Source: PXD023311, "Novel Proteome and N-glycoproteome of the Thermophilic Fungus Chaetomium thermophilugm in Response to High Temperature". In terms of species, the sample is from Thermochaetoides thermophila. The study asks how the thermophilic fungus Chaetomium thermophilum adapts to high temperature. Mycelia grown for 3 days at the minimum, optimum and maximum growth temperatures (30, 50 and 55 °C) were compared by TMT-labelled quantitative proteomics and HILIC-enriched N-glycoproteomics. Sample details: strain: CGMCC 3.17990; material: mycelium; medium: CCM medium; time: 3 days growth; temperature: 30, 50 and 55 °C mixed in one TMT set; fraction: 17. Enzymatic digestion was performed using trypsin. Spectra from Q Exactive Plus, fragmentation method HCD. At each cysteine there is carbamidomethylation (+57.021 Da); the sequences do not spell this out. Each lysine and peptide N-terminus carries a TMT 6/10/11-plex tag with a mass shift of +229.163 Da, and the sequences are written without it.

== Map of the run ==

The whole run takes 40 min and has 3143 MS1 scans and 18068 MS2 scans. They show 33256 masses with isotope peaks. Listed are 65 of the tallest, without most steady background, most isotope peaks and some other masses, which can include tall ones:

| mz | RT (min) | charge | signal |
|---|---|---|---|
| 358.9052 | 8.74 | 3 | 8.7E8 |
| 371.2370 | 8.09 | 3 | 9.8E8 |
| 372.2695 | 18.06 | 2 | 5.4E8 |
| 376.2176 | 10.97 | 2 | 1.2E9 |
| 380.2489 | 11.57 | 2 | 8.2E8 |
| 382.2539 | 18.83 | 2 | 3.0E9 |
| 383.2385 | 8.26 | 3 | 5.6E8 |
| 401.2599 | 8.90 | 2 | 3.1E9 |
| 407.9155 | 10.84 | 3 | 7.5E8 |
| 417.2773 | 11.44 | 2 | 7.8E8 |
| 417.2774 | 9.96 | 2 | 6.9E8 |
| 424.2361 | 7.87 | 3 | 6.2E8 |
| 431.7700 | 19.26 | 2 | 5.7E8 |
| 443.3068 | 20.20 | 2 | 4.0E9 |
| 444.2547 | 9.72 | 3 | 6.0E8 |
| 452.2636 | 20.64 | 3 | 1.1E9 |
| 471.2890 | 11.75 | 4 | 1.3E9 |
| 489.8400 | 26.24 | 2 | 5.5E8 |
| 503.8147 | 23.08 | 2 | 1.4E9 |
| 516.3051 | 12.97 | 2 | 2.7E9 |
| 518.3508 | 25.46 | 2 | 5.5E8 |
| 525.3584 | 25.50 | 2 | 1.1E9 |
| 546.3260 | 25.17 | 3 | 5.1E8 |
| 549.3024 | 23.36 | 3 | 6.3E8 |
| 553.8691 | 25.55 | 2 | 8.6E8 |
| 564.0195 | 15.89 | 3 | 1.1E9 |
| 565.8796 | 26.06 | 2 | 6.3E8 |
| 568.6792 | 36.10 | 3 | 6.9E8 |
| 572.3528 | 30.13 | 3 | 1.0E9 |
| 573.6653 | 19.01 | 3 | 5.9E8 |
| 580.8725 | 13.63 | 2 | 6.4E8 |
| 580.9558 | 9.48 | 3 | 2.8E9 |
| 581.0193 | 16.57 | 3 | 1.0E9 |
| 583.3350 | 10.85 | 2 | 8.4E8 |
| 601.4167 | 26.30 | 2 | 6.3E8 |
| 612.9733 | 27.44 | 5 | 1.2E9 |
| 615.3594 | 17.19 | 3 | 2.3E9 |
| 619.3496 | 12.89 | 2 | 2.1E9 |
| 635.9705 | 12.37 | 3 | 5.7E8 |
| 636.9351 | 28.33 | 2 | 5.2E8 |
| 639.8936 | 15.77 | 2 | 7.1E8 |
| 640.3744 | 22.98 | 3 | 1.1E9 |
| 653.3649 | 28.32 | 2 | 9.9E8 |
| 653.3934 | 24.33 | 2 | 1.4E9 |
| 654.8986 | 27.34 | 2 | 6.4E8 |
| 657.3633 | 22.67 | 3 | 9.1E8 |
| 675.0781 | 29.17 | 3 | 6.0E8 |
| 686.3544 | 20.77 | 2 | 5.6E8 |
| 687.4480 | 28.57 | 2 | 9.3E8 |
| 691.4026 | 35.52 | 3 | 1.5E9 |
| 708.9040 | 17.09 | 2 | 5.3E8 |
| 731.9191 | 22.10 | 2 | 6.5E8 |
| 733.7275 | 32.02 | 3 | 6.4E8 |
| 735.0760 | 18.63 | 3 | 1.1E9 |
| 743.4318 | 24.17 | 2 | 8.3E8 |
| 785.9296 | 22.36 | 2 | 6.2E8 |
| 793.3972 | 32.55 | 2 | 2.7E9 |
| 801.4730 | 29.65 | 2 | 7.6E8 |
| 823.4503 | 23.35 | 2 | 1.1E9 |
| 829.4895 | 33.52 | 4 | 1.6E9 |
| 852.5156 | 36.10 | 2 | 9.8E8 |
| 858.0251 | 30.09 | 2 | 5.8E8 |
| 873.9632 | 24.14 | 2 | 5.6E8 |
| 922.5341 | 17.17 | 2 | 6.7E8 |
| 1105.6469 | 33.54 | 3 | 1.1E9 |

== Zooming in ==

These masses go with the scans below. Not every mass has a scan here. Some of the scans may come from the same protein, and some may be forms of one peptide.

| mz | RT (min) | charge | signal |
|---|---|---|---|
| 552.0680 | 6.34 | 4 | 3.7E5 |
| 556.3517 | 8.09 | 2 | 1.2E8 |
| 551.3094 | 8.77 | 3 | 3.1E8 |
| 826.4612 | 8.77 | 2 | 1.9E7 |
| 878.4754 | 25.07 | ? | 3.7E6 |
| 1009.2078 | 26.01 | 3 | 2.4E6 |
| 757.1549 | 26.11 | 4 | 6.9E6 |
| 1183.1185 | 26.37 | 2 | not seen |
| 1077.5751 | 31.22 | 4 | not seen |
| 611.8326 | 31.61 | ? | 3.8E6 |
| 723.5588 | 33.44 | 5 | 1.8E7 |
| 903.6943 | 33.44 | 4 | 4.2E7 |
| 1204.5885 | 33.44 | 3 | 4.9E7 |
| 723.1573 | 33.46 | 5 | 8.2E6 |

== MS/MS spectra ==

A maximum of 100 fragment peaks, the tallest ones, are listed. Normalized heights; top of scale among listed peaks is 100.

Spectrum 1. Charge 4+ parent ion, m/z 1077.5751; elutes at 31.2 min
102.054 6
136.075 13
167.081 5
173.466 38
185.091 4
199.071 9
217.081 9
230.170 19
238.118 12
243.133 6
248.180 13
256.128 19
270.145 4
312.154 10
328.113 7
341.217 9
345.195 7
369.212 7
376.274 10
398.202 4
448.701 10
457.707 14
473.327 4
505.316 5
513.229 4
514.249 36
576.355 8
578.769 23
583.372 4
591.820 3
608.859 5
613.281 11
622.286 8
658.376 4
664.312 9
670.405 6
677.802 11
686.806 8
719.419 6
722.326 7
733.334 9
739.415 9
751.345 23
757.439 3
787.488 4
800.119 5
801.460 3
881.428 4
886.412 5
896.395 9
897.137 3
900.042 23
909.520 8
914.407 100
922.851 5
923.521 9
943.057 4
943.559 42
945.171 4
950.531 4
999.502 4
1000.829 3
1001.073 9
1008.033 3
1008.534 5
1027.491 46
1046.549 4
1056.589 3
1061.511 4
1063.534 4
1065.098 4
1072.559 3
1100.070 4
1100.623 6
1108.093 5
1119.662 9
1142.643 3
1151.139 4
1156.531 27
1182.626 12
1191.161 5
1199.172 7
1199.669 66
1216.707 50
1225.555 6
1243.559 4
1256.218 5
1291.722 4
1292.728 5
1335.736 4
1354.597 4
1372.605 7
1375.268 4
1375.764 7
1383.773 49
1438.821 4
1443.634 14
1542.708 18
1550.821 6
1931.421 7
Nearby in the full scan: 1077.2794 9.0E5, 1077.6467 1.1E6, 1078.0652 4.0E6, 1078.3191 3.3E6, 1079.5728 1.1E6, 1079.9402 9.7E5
What each peak is: y1 (376.274), y2 (505.316), y3 (576.355), y4 (739.415), y6 (909.520), y8 (1119.662), y9 (1216.707), y9++ (608.859), y10++ (787.488), y12++ (900.042), y13++ (943.559), y18++ (1199.172), b1 (345.195), b4 (664.312), b5 (751.345), b6 (914.407), b7 (1027.491), b8 (1156.531), b9 (1243.559), b10 (1372.605), b11 (1443.634), b12 (1542.708), b5-H2O (733.334), b6-H2O (896.395), b9-H2O (1225.555), b10-H2O (1354.597), a6 (886.412), int(PS-H2O) (167.081), int(PS) (185.091), int(ES-H2O) (199.071), int(ES) (217.081), int(PSA-H2O) (238.118), int(IE) (243.133), int(PSA) (256.128), int(PTA) (270.145), int(PSAL) (369.212), int(PTAQ) (398.202), int(PQK) (583.372), int(SPQK) (670.405), Imm-E (102.054), Imm-Y (136.075), cleaved tag (230.170)
Potential peptides:
1) N[Deamidated]GFDSYIESEAVPSALPTAQNSPQKPPLGLYAEK [0.99]
From: homogentisate 1,2-dioxygenase (CTHT_0044520, G0S946, Chaetomium thermophilum)

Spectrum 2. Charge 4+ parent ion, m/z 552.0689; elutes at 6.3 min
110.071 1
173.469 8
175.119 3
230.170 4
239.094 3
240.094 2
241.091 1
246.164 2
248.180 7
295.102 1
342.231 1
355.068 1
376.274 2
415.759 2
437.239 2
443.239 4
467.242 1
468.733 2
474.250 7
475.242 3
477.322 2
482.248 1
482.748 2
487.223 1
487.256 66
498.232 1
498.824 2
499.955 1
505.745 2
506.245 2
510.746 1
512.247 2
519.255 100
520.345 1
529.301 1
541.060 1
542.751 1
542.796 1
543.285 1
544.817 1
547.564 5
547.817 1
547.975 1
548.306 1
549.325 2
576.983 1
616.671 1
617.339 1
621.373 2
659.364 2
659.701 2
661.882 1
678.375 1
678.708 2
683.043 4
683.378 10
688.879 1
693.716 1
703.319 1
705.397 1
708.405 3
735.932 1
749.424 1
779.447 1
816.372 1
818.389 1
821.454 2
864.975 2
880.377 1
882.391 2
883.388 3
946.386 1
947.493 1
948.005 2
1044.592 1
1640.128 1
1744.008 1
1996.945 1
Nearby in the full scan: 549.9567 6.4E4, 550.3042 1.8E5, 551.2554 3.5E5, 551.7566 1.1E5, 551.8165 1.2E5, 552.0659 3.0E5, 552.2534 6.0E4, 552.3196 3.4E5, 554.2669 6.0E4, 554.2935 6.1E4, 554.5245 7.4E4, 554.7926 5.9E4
What each peak is: y1 (376.274), y2 (477.322), y4 (621.373), y5 (708.405), y6 (779.447), b3++ (415.759), b9++ (749.424), b9+++ (499.955), b11++ (821.454), b11+++ (547.975), b12++ (864.975), b12+++ (576.983), b2-H2O++ (342.231), b5-NH3++ (549.325), b7-NH3++ (661.882), b8-NH3++ (705.397), p-H2O++++ (547.564), p-NH3++++ (547.817), cleaved tag (230.170), b11+++ isotope (548.306)
Potential peptides:
1) NKEQRPQSASGSTK [0.90]
From: FCP1 homology domain-containing protein (CTHT_0056880, G0SCE0, Chaetomium thermophilum)

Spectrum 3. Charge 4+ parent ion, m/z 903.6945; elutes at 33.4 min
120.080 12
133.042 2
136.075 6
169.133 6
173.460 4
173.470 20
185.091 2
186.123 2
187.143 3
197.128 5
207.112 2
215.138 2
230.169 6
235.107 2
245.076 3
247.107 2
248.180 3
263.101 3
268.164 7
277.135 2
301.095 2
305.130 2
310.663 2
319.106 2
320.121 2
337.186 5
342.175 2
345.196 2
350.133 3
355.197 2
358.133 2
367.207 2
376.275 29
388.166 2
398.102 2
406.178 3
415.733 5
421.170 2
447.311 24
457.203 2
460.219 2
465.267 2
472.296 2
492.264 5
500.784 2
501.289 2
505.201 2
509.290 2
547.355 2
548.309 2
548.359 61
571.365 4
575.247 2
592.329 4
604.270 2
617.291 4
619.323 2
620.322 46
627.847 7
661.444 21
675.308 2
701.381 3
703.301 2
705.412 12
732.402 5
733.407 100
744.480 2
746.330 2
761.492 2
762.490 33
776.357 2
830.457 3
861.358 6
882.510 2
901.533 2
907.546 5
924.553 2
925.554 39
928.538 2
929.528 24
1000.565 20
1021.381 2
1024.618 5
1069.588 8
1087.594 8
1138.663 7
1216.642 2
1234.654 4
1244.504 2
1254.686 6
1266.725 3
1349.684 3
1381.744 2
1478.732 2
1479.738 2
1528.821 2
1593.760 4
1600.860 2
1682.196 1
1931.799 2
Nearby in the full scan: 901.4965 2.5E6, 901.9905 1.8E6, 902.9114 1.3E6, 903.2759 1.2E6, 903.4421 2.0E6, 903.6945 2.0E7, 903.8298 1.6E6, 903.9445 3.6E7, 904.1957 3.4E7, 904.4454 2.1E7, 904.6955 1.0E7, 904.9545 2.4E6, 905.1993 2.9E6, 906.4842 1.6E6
What each peak is: y1 (376.275), y2 (447.311), y3 (548.359), y4 (661.444), y5 (762.490), y6 (925.554), y7 (1024.618), y8 (1138.663), y10 (1266.725), y11 (1381.744), y12 (1528.821), b1 (345.196), b2 (492.264), b3 (620.322), b4 (733.407), b5 (830.457), b6 (929.528), b7 (1000.565), b8 (1087.594), b9 (1234.654), b10 (1349.684), b11 (1478.732), b12 (1593.760), y5-H2O (744.480), y6-H2O (907.546), b8-H2O (1069.588), b9-H2O (1216.642), a3 (592.329), a4 (705.412), a6 (901.533), int(PV-CO) (169.133), int(TI-CO) (187.143), int(PV) (197.128), int(SF-CO) (207.112), int(TI) (215.138), int(SF) (235.107), int(DE) (245.076), int(FD) (263.101), int(PVA) (268.164), int(CGT-H2O) (301.095), int(CGT) (319.106), int(FDG) (320.121), int(GANV) (342.175), int(SFD) (350.133), int(PVAS) (355.197), int(DGAN) (358.133), int(ASFD) (421.170), int(PVASFD) (617.291), Imm-F (120.080), Imm-C(cam) (133.042), Imm-Y (136.075), cleaved tag (230.169), b11 isotope (1479.738)
Potential peptides:
1) DFQIPVASFDEDCGTTAFDGANVYTITAK [0.99]
From: homogentisate 1,2-dioxygenase (CTHT_0044520, G0S946, Chaetomium thermophilum)

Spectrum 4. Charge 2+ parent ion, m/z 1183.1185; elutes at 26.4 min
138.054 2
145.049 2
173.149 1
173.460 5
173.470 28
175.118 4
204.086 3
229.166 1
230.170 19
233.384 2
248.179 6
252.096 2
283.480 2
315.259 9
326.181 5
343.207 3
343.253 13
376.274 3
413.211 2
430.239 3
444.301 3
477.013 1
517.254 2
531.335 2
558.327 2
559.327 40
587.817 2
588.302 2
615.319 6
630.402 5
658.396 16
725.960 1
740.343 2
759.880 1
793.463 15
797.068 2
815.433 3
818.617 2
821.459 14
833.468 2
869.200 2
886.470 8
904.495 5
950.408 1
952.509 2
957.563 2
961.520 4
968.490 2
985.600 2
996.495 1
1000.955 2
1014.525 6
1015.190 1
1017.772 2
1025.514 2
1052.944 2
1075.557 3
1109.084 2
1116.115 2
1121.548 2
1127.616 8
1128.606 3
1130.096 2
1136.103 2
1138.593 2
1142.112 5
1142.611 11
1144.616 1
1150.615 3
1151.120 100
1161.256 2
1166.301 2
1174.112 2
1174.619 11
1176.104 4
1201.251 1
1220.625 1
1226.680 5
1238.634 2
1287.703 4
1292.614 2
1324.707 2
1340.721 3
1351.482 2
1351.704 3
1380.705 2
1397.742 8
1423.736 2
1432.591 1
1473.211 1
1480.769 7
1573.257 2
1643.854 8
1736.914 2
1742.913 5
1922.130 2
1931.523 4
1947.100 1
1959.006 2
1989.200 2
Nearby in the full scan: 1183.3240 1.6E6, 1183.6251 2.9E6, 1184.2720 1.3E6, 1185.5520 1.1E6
What each peak is: y1 (175.118), y3 (343.207), y4 (430.239), y6 (615.319), y8 (815.433), y9 (886.470), y10 (1014.525), y11 (1127.616), y12 (1226.680), y13 (1340.721), y14 (1397.742), b1 (343.253), b2 (444.301), b3 (559.327), b4 (658.396), b5 (821.459), b6 (968.490), b7 (1025.514), b9 (1238.634), b10 (1351.704), y3-NH3 (326.181), y4-NH3 (413.211), y14-NH3 (1380.705), y16-CH4SO (1643.854), y17-CH4SO (1742.913), b6-CH4SO (904.495), b7-CH4SO (961.520), b8-CH4SO (1075.557), b8-H2O (1121.548), b9-CH4SO (1174.619), b10-CH4SO (1287.703), a1 (315.259), a3 (531.335), a4 (630.402), a5 (793.463), p-CH4SO++ (1151.120), p-H2O++ (1174.112), cleaved tag (230.170)
Potential peptides:
1) ITDVYM[Oxidation]GNVLQASIGQSPAR [0.99]
From: acetyl-CoA C-acetyltransferase (CTHT_0034340, G0S665, Chaetomium thermophilum)

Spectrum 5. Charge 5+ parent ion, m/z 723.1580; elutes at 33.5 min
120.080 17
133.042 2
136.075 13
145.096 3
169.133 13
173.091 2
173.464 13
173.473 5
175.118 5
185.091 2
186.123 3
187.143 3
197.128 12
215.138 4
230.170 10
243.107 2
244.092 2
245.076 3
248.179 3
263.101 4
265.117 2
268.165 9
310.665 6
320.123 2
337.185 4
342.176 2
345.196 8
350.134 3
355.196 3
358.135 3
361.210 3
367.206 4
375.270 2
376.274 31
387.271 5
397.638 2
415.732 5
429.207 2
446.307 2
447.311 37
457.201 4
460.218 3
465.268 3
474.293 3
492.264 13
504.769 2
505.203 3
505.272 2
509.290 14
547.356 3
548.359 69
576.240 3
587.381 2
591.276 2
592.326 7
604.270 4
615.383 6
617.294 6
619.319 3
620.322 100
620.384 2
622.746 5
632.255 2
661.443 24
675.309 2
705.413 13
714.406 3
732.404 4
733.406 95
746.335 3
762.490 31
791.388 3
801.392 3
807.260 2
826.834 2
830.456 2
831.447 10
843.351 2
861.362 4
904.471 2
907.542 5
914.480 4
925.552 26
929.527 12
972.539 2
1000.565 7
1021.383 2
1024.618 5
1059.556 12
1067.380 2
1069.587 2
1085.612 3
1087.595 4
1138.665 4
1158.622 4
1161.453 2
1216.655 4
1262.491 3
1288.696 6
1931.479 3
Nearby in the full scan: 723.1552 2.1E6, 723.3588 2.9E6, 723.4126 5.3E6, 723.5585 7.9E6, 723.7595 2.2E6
The same neutral mass as scan 3, in a different charge state and at about the same time. Shared peaks include scan 3's y1, y2, y3, y4, y5, y6, y7 and y8.
What each peak is: y1 (376.274), y2 (447.311), y3 (548.359), y4 (661.443), y5 (762.490), y6 (925.552), y7 (1024.618), y8 (1138.665), b1 (345.196), b2 (492.264), b3 (620.322), b4 (733.406), b5 (830.456), b6 (929.527), b7 (1000.565), b8 (1087.595), y6-H2O (907.542), b8-H2O (1069.587), b9-H2O (1216.655), a3 (592.326), a4 (705.413), int(TA-CO) (145.096), int(PV-CO) (169.133), int(TA) (173.091), int(TI-CO) (187.143), int(PV) (197.128), int(TI) (215.138), int(GAN) (243.107), int(DGA) (244.092), int(DE) (245.076), int(FD) (263.101), int(YT) (265.117), int(PVA) (268.165), int(FDG) (320.123), int(GANV) (342.176), int(SFD) (350.134), int(PVAS) (355.196), int(DGAN) (358.135), int(PVASFD) (617.294), Imm-F (120.080), Imm-C(cam) (133.042), Imm-Y (136.075), cleaved tag (230.170)
Potential peptides:
1) DFQIPVASFDEDCGTTAFDGANVYTITAK [0.99]
From: homogentisate 1,2-dioxygenase (CTHT_0044520, G0S946, Chaetomium thermophilum)

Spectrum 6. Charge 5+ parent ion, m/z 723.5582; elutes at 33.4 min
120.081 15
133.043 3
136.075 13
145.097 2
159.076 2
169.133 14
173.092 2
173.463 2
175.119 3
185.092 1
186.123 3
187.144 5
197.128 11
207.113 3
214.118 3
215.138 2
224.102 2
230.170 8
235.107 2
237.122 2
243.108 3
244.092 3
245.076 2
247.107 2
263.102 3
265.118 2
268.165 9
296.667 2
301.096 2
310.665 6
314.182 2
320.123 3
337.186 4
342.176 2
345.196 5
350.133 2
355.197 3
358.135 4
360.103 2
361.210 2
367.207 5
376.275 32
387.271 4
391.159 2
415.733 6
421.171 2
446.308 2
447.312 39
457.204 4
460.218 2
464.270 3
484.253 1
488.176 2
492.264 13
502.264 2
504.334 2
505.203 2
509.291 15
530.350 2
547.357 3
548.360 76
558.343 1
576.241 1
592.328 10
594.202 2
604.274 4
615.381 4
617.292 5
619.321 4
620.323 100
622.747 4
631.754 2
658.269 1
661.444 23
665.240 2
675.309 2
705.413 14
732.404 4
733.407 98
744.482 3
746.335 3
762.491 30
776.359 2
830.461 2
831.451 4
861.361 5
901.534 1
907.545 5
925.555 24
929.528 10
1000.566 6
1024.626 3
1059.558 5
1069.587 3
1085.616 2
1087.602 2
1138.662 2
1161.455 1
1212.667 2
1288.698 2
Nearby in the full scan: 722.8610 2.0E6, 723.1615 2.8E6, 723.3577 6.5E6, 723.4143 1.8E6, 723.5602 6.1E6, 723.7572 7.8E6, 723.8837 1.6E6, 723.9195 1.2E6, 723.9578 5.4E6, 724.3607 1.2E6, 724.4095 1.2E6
What each peak is: y1 (376.275), y2 (447.312), y3 (548.360), y4 (661.444), y5 (762.491), y6 (925.555), y7 (1024.626), y8 (1138.662), b1 (345.196), b2 (492.264), b3 (620.323), b4 (733.407), b5 (830.461), b6 (929.528), b7 (1000.566), b8 (1087.602), y3-H2O (530.350), y5-H2O (744.482), y6-H2O (907.545), b8-H2O (1069.587), a2 (464.270), a3 (592.328), a4 (705.413), a6 (901.534), int(TA-CO) (145.097), int(AS) (159.076), int(PV-CO) (169.133), int(TA) (173.092), int(NV-CO) (186.123), int(TI-CO) (187.144), int(PV) (197.128), int(SF-CO) (207.113), int(NV) (214.118), int(TI) (215.138), int(SF) (235.107), int(YT-CO) (237.122), int(GAN) (243.108), int(DGA) (244.092), int(DE) (245.076), int(YT-H2O) (247.107), int(FD) (263.102), int(YT) (265.118), int(PVA) (268.165), int(FDG) (320.123), int(GANV) (342.176), int(SFD) (350.133), int(PVAS) (355.197), int(DGAN) (358.135), int(DED) (360.103), int(AFDG) (391.159), int(ASFD) (421.171), int(PVASF) (502.264), int(PVASFD) (617.292), Imm-F (120.081), Imm-C(cam) (133.043), Imm-Y (136.075), cleaved tag (230.170)
Potential peptides:
1) DFQIPVASFDEDCGTTAFDGANVYTITAK as its M+2 isotope [0.99]
From: homogentisate 1,2-dioxygenase (CTHT_0044520, G0S946, Chaetomium thermophilum)

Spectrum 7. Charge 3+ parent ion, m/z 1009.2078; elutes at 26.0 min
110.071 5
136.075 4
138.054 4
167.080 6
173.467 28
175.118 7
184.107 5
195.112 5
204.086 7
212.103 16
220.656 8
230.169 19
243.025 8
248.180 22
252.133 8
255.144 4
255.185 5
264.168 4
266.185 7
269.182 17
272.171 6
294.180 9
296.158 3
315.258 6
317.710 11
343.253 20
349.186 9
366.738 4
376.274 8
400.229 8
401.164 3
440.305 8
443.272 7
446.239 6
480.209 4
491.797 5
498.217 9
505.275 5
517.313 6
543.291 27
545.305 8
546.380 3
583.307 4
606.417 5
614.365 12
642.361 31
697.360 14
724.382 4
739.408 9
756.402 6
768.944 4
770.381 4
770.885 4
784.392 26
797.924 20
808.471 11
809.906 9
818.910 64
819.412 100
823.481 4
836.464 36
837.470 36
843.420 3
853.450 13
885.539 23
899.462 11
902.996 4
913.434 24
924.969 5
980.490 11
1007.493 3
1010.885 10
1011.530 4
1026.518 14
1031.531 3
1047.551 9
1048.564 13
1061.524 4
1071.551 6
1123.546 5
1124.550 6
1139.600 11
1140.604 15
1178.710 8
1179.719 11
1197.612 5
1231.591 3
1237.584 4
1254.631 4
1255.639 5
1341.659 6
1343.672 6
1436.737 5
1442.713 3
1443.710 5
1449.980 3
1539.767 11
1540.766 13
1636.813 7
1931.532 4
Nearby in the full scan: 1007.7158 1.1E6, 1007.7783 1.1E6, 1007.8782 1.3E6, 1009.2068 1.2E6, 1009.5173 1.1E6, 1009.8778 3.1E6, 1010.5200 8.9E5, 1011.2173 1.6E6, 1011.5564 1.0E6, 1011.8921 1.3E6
What each peak is: y1 (175.118), y2 (272.171), y3 (400.229), y6 (697.360), y6++ (349.186), y7 (784.392), y8 (913.434), y9 (1026.518), y10 (1139.600), y11 (1254.631), y12 (1341.659), y13 (1442.713), y14 (1539.767), y14++ (770.381), y15 (1636.813), y15++ (818.910), b1 (343.253), b2 (440.305), b7 (885.539), b10 (1178.710), y2-NH3 (255.144), y15-H2O++ (809.906), a1 (315.258), int(PPG) (252.133), int(PPV) (294.180), int(PPT) (296.158), int(PTSD) (401.164), int(PPPPG) (446.239), int(PPTSD) (498.217), int(PPVPN) (505.275), int(PPPPPG) (543.291), int(PPGPPV) (545.305), cleaved tag (230.169), y14++ isotope (770.885), y15++ isotope (819.412), b10 isotope (1179.719), y11 isotope (1255.639), y13 isotope (1443.710), y14 isotope (1540.766)
Potential peptides:
1) IPPPPPGPPVPNPPTSDLIESPAEQPR [0.99]
From: FCP1 homology domain-containing protein (CTHT_0056880, G0SCE0, Chaetomium thermophilum)

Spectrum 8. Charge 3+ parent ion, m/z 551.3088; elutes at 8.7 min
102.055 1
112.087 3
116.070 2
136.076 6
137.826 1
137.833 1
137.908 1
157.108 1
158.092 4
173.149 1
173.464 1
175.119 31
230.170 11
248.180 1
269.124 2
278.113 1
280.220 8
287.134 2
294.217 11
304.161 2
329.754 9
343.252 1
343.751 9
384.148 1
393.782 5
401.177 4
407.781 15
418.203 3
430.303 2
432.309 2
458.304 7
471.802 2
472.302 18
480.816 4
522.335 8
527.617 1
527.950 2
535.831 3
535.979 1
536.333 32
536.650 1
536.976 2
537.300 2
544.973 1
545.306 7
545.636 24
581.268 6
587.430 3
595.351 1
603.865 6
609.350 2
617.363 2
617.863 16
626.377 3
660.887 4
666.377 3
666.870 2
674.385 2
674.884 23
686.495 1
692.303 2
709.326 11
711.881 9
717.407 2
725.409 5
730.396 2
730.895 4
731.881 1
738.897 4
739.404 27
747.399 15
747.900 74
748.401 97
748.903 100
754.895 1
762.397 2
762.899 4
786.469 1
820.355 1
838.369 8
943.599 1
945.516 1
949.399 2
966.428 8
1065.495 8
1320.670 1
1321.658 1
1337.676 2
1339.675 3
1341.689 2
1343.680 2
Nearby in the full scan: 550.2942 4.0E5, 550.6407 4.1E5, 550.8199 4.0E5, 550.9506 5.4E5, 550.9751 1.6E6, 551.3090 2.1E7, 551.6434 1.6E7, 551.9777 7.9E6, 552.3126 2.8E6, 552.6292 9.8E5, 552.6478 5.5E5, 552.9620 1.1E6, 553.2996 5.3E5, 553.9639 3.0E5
What each peak is: y1 (175.119), y2 (304.161), y3 (418.203), y4 (581.268), y5 (709.326), y6 (838.369), y7 (966.428), y8 (1065.495), b1 (587.430), b1++ (294.217), b2 (686.495), b2++ (343.751), b3++ (407.781), b4 (943.599), b4++ (472.302), b5++ (536.333), b6++ (617.863), b7++ (674.884), b8++ (739.404), y1-H2O (157.108), y1-NH3 (158.092), y2-NH3 (287.134), y3-NH3 (401.177), y5-NH3 (692.303), y6-H2O (820.355), y7-NH3 (949.399), b6-NH3++ (609.350), b7-NH3++ (666.377), b8-H2O++ (730.396), b8-NH3++ (730.895), p-H2O+++ (545.306), p-NH3+++ (545.636), int(YN) (278.113), Imm-E (102.055), Imm-R-NH3 (112.087), Imm-Y (136.076), cleaved tag (230.170)
Potential peptides:
1) KVQEQYNER [0.99]
From: homogentisate 1,2-dioxygenase (CTHT_0044520, G0S946, Chaetomium thermophilum)

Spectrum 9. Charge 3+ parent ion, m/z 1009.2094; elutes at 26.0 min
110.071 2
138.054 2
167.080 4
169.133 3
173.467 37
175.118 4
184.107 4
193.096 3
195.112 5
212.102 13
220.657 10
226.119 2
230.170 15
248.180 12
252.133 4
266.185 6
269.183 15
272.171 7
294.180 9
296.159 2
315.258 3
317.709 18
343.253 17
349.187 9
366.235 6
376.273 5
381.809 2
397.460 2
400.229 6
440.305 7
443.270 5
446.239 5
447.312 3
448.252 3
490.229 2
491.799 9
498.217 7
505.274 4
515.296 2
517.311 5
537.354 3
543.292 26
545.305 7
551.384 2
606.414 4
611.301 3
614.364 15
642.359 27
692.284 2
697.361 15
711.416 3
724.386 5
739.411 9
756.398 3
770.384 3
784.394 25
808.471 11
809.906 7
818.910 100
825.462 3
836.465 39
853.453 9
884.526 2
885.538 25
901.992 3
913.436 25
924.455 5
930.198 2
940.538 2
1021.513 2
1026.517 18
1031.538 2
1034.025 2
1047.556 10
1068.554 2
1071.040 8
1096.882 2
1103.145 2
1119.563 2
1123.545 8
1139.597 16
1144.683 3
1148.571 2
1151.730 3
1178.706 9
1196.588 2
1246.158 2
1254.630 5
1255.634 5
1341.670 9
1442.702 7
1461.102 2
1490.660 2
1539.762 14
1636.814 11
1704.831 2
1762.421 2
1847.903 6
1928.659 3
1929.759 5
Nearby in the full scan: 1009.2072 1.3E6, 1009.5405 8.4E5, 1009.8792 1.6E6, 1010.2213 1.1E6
Same precursor as scan 7 and at about the same time. Shared peaks include scan 7's y10, y11, y12, y13, y14, y14++, y15 and y15++.
What each peak is: y1 (175.118), y2 (272.171), y3 (400.229), y6 (697.361), y6++ (349.187), y7 (784.394), y8 (913.436), y9 (1026.517), y10 (1139.597), y11 (1254.630), y12 (1341.670), y13 (1442.702), y14 (1539.762), y14++ (770.384), y15 (1636.814), y15++ (818.910), y17 (1847.903), y17++ (924.455), y20++ (1071.040), b1 (343.253), b2 (440.305), b3 (537.354), b7 (885.538), b10 (1178.706), y15-H2O++ (809.906), a1 (315.258), int(PN-CO) (184.107), int(PP) (195.112), int(PN) (212.102), int(QP) (226.119), int(PPG) (252.133), int(PPV) (294.180), int(PPT) (296.159), int(PPPPG) (446.239), int(PGPPV) (448.252), int(PPTSD) (498.217), int(PPVPN) (505.274), int(PPPPPG) (543.292), int(PPGPPV) (545.305), int(PPTSDL) (611.301), cleaved tag (230.170), y11 isotope (1255.634)
Potential peptides:
1) IPPPPPGPPVPNPPTSDLIESPAEQPR [0.99]
From: FCP1 homology domain-containing protein (CTHT_0056880, G0SCE0, Chaetomium thermophilum)

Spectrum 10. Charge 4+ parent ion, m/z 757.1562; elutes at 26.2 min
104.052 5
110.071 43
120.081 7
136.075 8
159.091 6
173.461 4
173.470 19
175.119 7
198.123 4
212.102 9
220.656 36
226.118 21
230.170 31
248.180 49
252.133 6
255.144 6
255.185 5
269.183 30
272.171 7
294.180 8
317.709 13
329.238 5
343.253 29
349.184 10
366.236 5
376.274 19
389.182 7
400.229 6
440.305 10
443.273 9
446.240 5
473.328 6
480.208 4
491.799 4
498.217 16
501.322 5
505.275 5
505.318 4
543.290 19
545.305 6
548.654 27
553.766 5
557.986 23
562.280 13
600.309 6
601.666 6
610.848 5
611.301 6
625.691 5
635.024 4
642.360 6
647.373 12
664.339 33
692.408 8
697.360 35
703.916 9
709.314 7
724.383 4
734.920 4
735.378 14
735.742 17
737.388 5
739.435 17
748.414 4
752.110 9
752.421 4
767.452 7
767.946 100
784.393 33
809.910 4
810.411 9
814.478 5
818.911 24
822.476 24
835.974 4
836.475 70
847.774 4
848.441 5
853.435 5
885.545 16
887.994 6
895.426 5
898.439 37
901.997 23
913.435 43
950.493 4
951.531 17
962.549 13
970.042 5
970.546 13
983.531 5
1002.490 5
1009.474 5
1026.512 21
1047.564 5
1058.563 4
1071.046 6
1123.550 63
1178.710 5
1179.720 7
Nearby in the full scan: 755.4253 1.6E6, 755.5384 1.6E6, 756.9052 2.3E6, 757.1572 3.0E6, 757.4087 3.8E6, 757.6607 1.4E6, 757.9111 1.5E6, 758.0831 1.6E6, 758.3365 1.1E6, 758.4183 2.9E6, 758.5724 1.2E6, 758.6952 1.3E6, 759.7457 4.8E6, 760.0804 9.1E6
The same neutral mass as scan 7, at another charge and at about the same time. The peaks in common include scan 7's y2, y3, y6, y6++, y7, y8, y9 and y15++.
What each peak is: y1 (175.119), y2 (272.171), y3 (400.229), y5 (600.309), y6 (697.360), y6++ (349.184), y7 (784.393), y8 (913.435), y9 (1026.512), y15++ (818.911), y20++ (1071.046), b1 (343.253), b2 (440.305), b7 (885.545), b10 (1178.710), y2-NH3 (255.144), y8-H2O (895.426), y15-H2O++ (809.910), int(PPG) (252.133), int(PPV) (294.180), int(PPPPG) (446.240), int(PPTSD) (498.217), int(PPVPN) (505.275), int(PPPPPG) (543.290), int(PPGPPV) (545.305), int(PPTSDL) (611.301), cleaved tag (230.170), b10 isotope (1179.720)
Potential peptides:
1) IPPPPPGPPVPNPPTSDLIESPAEQPR [0.99]
From: FCP1 homology domain-containing protein (CTHT_0056880, G0SCE0, Chaetomium thermophilum)

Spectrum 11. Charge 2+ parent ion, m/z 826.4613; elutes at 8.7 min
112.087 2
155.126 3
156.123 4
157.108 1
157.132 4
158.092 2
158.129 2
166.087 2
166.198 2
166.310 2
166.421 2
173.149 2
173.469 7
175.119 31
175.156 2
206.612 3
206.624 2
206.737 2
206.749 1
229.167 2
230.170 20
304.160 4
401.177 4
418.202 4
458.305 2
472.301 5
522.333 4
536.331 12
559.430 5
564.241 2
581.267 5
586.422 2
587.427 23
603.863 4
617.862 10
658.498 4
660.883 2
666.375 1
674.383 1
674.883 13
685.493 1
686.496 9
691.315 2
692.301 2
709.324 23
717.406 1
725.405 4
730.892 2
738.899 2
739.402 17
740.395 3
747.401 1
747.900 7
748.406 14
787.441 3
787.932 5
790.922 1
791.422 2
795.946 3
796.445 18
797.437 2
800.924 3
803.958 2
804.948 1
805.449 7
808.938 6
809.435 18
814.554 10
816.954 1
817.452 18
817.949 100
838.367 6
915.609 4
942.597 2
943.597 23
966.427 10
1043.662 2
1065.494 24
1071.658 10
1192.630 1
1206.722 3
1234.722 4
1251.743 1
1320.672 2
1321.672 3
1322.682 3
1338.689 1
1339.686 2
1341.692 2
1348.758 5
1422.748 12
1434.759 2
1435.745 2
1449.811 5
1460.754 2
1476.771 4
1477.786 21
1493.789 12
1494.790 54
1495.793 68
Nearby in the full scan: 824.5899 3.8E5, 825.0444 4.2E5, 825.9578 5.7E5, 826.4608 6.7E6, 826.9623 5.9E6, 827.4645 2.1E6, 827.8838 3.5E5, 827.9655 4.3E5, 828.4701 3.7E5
The same neutral mass as scan 8, at another charge and at about the same time. Recurring here: that scan's y1, y2, y3, y4, y5, y6, y7 and y8.
What each peak is: y1 (175.119), y2 (304.160), y3 (418.202), y4 (581.267), y5 (709.324), y6 (838.367), y7 (966.427), y8 (1065.494), b1 (587.427), b2 (686.496), b3 (814.554), b4 (943.597), b4++ (472.301), b5 (1071.658), b5++ (536.331), b6 (1234.722), b6++ (617.862), b7 (1348.758), b7++ (674.883), b8++ (739.402), y1-H2O (157.108), y1-NH3 (158.092), y3-NH3 (401.177), y4-NH3 (564.241), y5-H2O (691.315), y5-NH3 (692.301), b7-NH3++ (666.375), b8-NH3++ (730.892), a1 (559.430), a2 (658.498), a5 (1043.662), a6 (1206.722), p-H2O++ (817.452), p-NH3++ (817.949), Imm-R-NH3 (112.087), cleaved tag (230.170)
Potential peptides:
1) KVQEQYNER [0.99]
From: homogentisate 1,2-dioxygenase (CTHT_0044520, G0S946, Chaetomium thermophilum)

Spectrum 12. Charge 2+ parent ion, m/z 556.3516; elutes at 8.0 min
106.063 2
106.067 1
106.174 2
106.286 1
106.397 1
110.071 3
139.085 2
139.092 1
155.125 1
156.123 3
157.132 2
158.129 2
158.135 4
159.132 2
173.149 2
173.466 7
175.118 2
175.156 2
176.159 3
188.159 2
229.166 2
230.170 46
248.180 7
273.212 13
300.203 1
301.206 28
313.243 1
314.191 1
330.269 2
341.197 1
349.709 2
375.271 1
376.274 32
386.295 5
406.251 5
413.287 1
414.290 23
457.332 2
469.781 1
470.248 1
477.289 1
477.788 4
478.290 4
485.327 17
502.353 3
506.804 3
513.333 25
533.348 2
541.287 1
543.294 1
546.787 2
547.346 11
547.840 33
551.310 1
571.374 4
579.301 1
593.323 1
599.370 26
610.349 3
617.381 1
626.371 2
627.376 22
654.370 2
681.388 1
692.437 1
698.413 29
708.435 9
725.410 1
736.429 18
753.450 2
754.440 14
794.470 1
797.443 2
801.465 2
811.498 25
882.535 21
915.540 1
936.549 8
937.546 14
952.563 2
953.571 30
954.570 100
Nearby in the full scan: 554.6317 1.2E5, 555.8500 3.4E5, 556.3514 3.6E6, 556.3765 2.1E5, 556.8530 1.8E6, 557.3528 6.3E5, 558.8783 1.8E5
What each peak is: y1 (376.274), y2 (513.333), y6 (811.498), y6++ (406.251), b1 (301.206), b5 (599.370), b6 (736.429), y6-NH3 (794.470), a1 (273.212), a5 (571.374), a6 (708.435), p-H2O++ (547.346), p-NH3++ (547.840), Imm-H (110.071), cleaved tag (230.170)
Potential peptides:
1) AGGLAHK [0.40]
From: Phytanoyl-CoA dioxygenase family protein (CTHT_0043100, G0SAQ3, Chaetomium thermophilum), if the peptide is right

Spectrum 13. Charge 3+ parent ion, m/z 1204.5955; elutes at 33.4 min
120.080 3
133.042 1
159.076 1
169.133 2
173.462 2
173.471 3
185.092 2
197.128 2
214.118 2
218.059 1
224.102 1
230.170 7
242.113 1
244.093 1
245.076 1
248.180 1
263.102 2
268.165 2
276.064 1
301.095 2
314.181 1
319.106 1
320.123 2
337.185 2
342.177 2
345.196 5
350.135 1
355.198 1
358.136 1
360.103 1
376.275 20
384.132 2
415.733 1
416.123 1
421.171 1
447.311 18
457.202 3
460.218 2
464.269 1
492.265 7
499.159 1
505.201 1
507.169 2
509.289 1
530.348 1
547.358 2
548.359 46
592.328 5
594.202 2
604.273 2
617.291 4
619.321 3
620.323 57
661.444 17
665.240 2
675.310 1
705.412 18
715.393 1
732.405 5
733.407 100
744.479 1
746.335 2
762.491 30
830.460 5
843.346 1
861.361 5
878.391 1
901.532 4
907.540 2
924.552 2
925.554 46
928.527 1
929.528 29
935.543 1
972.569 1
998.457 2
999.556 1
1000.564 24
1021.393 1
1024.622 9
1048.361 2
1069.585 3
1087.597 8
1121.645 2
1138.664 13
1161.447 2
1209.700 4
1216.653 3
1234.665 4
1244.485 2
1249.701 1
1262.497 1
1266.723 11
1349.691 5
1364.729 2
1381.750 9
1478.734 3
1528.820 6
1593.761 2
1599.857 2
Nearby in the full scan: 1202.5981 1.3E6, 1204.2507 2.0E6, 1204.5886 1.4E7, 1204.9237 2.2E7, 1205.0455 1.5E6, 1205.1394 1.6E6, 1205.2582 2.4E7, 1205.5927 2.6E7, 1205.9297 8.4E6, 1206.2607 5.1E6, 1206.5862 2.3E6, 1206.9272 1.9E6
The same neutral mass as scan 5, at another charge and at about the same time. Shared peaks include scan 5's y1, y2, y3, y4, y5, y6, y7 and y8.
What each peak is: y1 (376.275), y2 (447.311), y3 (548.359), y4 (661.444), y5 (762.491), y6 (925.554), y7 (1024.622), y8 (1138.664), y9 (1209.700), y10 (1266.723), y11 (1381.750), y12 (1528.820), y13 (1599.857), b1 (345.196), b2 (492.265), b3 (620.323), b4 (733.407), b5 (830.460), b6 (929.528), b7 (1000.564), b8 (1087.597), b9 (1234.665), b10 (1349.691), b11 (1478.734), b12 (1593.761), y3-H2O (530.348), y5-H2O (744.479), y6-H2O (907.540), y8-NH3 (1121.645), y10-NH3 (1249.701), y11-NH3 (1364.729), b4-H2O (715.393), b8-H2O (1069.585), b9-H2O (1216.653), a2 (464.269), a3 (592.328), a4 (705.412), a6 (901.532), a7 (972.569), int(AS) (159.076), int(PV-CO) (169.133), int(PV) (197.128), int(NV) (214.118), int(CG) (218.059), int(DGA) (244.093), int(DE) (245.076), int(FD) (263.102), int(PVA) (268.165), int(DC) (276.064), int(CGT-H2O) (301.095), int(CGT) (319.106), int(FDG) (320.123), int(GANV) (342.177), int(SFD) (350.135), int(PVAS) (355.198), int(DGAN) (358.136), int(DED) (360.103), int(ASFD) (421.171), int(FDED) (507.169), int(PVASFD) (617.291), Imm-F (120.080), Imm-C(cam) (133.042), cleaved tag (230.170)
Potential peptides:
1) DFQIPVASFDEDCGTTAFDGANVYTITAK [0.99]
From: homogentisate 1,2-dioxygenase (CTHT_0044520, G0S946, Chaetomium thermophilum)

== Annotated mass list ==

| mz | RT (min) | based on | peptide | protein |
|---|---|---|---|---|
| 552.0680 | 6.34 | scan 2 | NKEQRPQSASGSTK | FCP1 homology domain-containing protein (G0SCE0) |
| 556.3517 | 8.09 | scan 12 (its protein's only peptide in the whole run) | AGGLAHK (only a guess) | Phytanoyl-CoA dioxygenase family protein (G0SAQ3), if the peptide is right (rests on one peptide) |
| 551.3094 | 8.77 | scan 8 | KVQEQYNER | homogentisate 1,2-dioxygenase (G0S946) |
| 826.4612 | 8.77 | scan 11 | KVQEQYNER | homogentisate 1,2-dioxygenase (G0S946) |
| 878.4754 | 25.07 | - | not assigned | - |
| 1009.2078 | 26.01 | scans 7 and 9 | IPPPPPGPPVPNPPTSDLIESPAEQPR | FCP1 homology domain-containing protein (G0SCE0) |
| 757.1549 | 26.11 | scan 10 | IPPPPPGPPVPNPPTSDLIESPAEQPR | FCP1 homology domain-containing protein (G0SCE0) |
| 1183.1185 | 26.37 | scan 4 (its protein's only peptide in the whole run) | ITDVYM[Oxidation]GNVLQASIGQSPAR | acetyl-CoA C-acetyltransferase (G0S665) (rests on one peptide) |
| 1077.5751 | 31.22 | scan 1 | N[Deamidated]GFDSYIESEAVPSALPTAQNSPQKPPLGLYAEK | homogentisate 1,2-dioxygenase (G0S946) |
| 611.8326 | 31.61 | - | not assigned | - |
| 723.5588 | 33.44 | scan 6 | DFQIPVASFDEDCGTTAFDGANVYTITAK as its M+2 isotope | homogentisate 1,2-dioxygenase (G0S946) |
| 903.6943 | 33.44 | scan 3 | DFQIPVASFDEDCGTTAFDGANVYTITAK | homogentisate 1,2-dioxygenase (G0S946) |
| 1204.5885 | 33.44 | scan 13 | DFQIPVASFDEDCGTTAFDGANVYTITAK | homogentisate 1,2-dioxygenase (G0S946) |
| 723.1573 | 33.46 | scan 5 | DFQIPVASFDEDCGTTAFDGANVYTITAK | homogentisate 1,2-dioxygenase (G0S946) |

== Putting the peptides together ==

- Scans 1, 3, 5, 6, 8, 11 and 13: 3 peptides of homogentisate 1,2-dioxygenase (CTHT_0044520, G0S946, Chaetomium thermophilum). These scans cover residues 16-49, 240-268 and 441-449 of its 471 residues.
- Scans 2, 7, 9 and 10: 2 peptides of FCP1 homology domain-containing protein (CTHT_0056880, G0SCE0, Chaetomium thermophilum). These scans cover residues 4-17 and 286-312 of its 496 residues.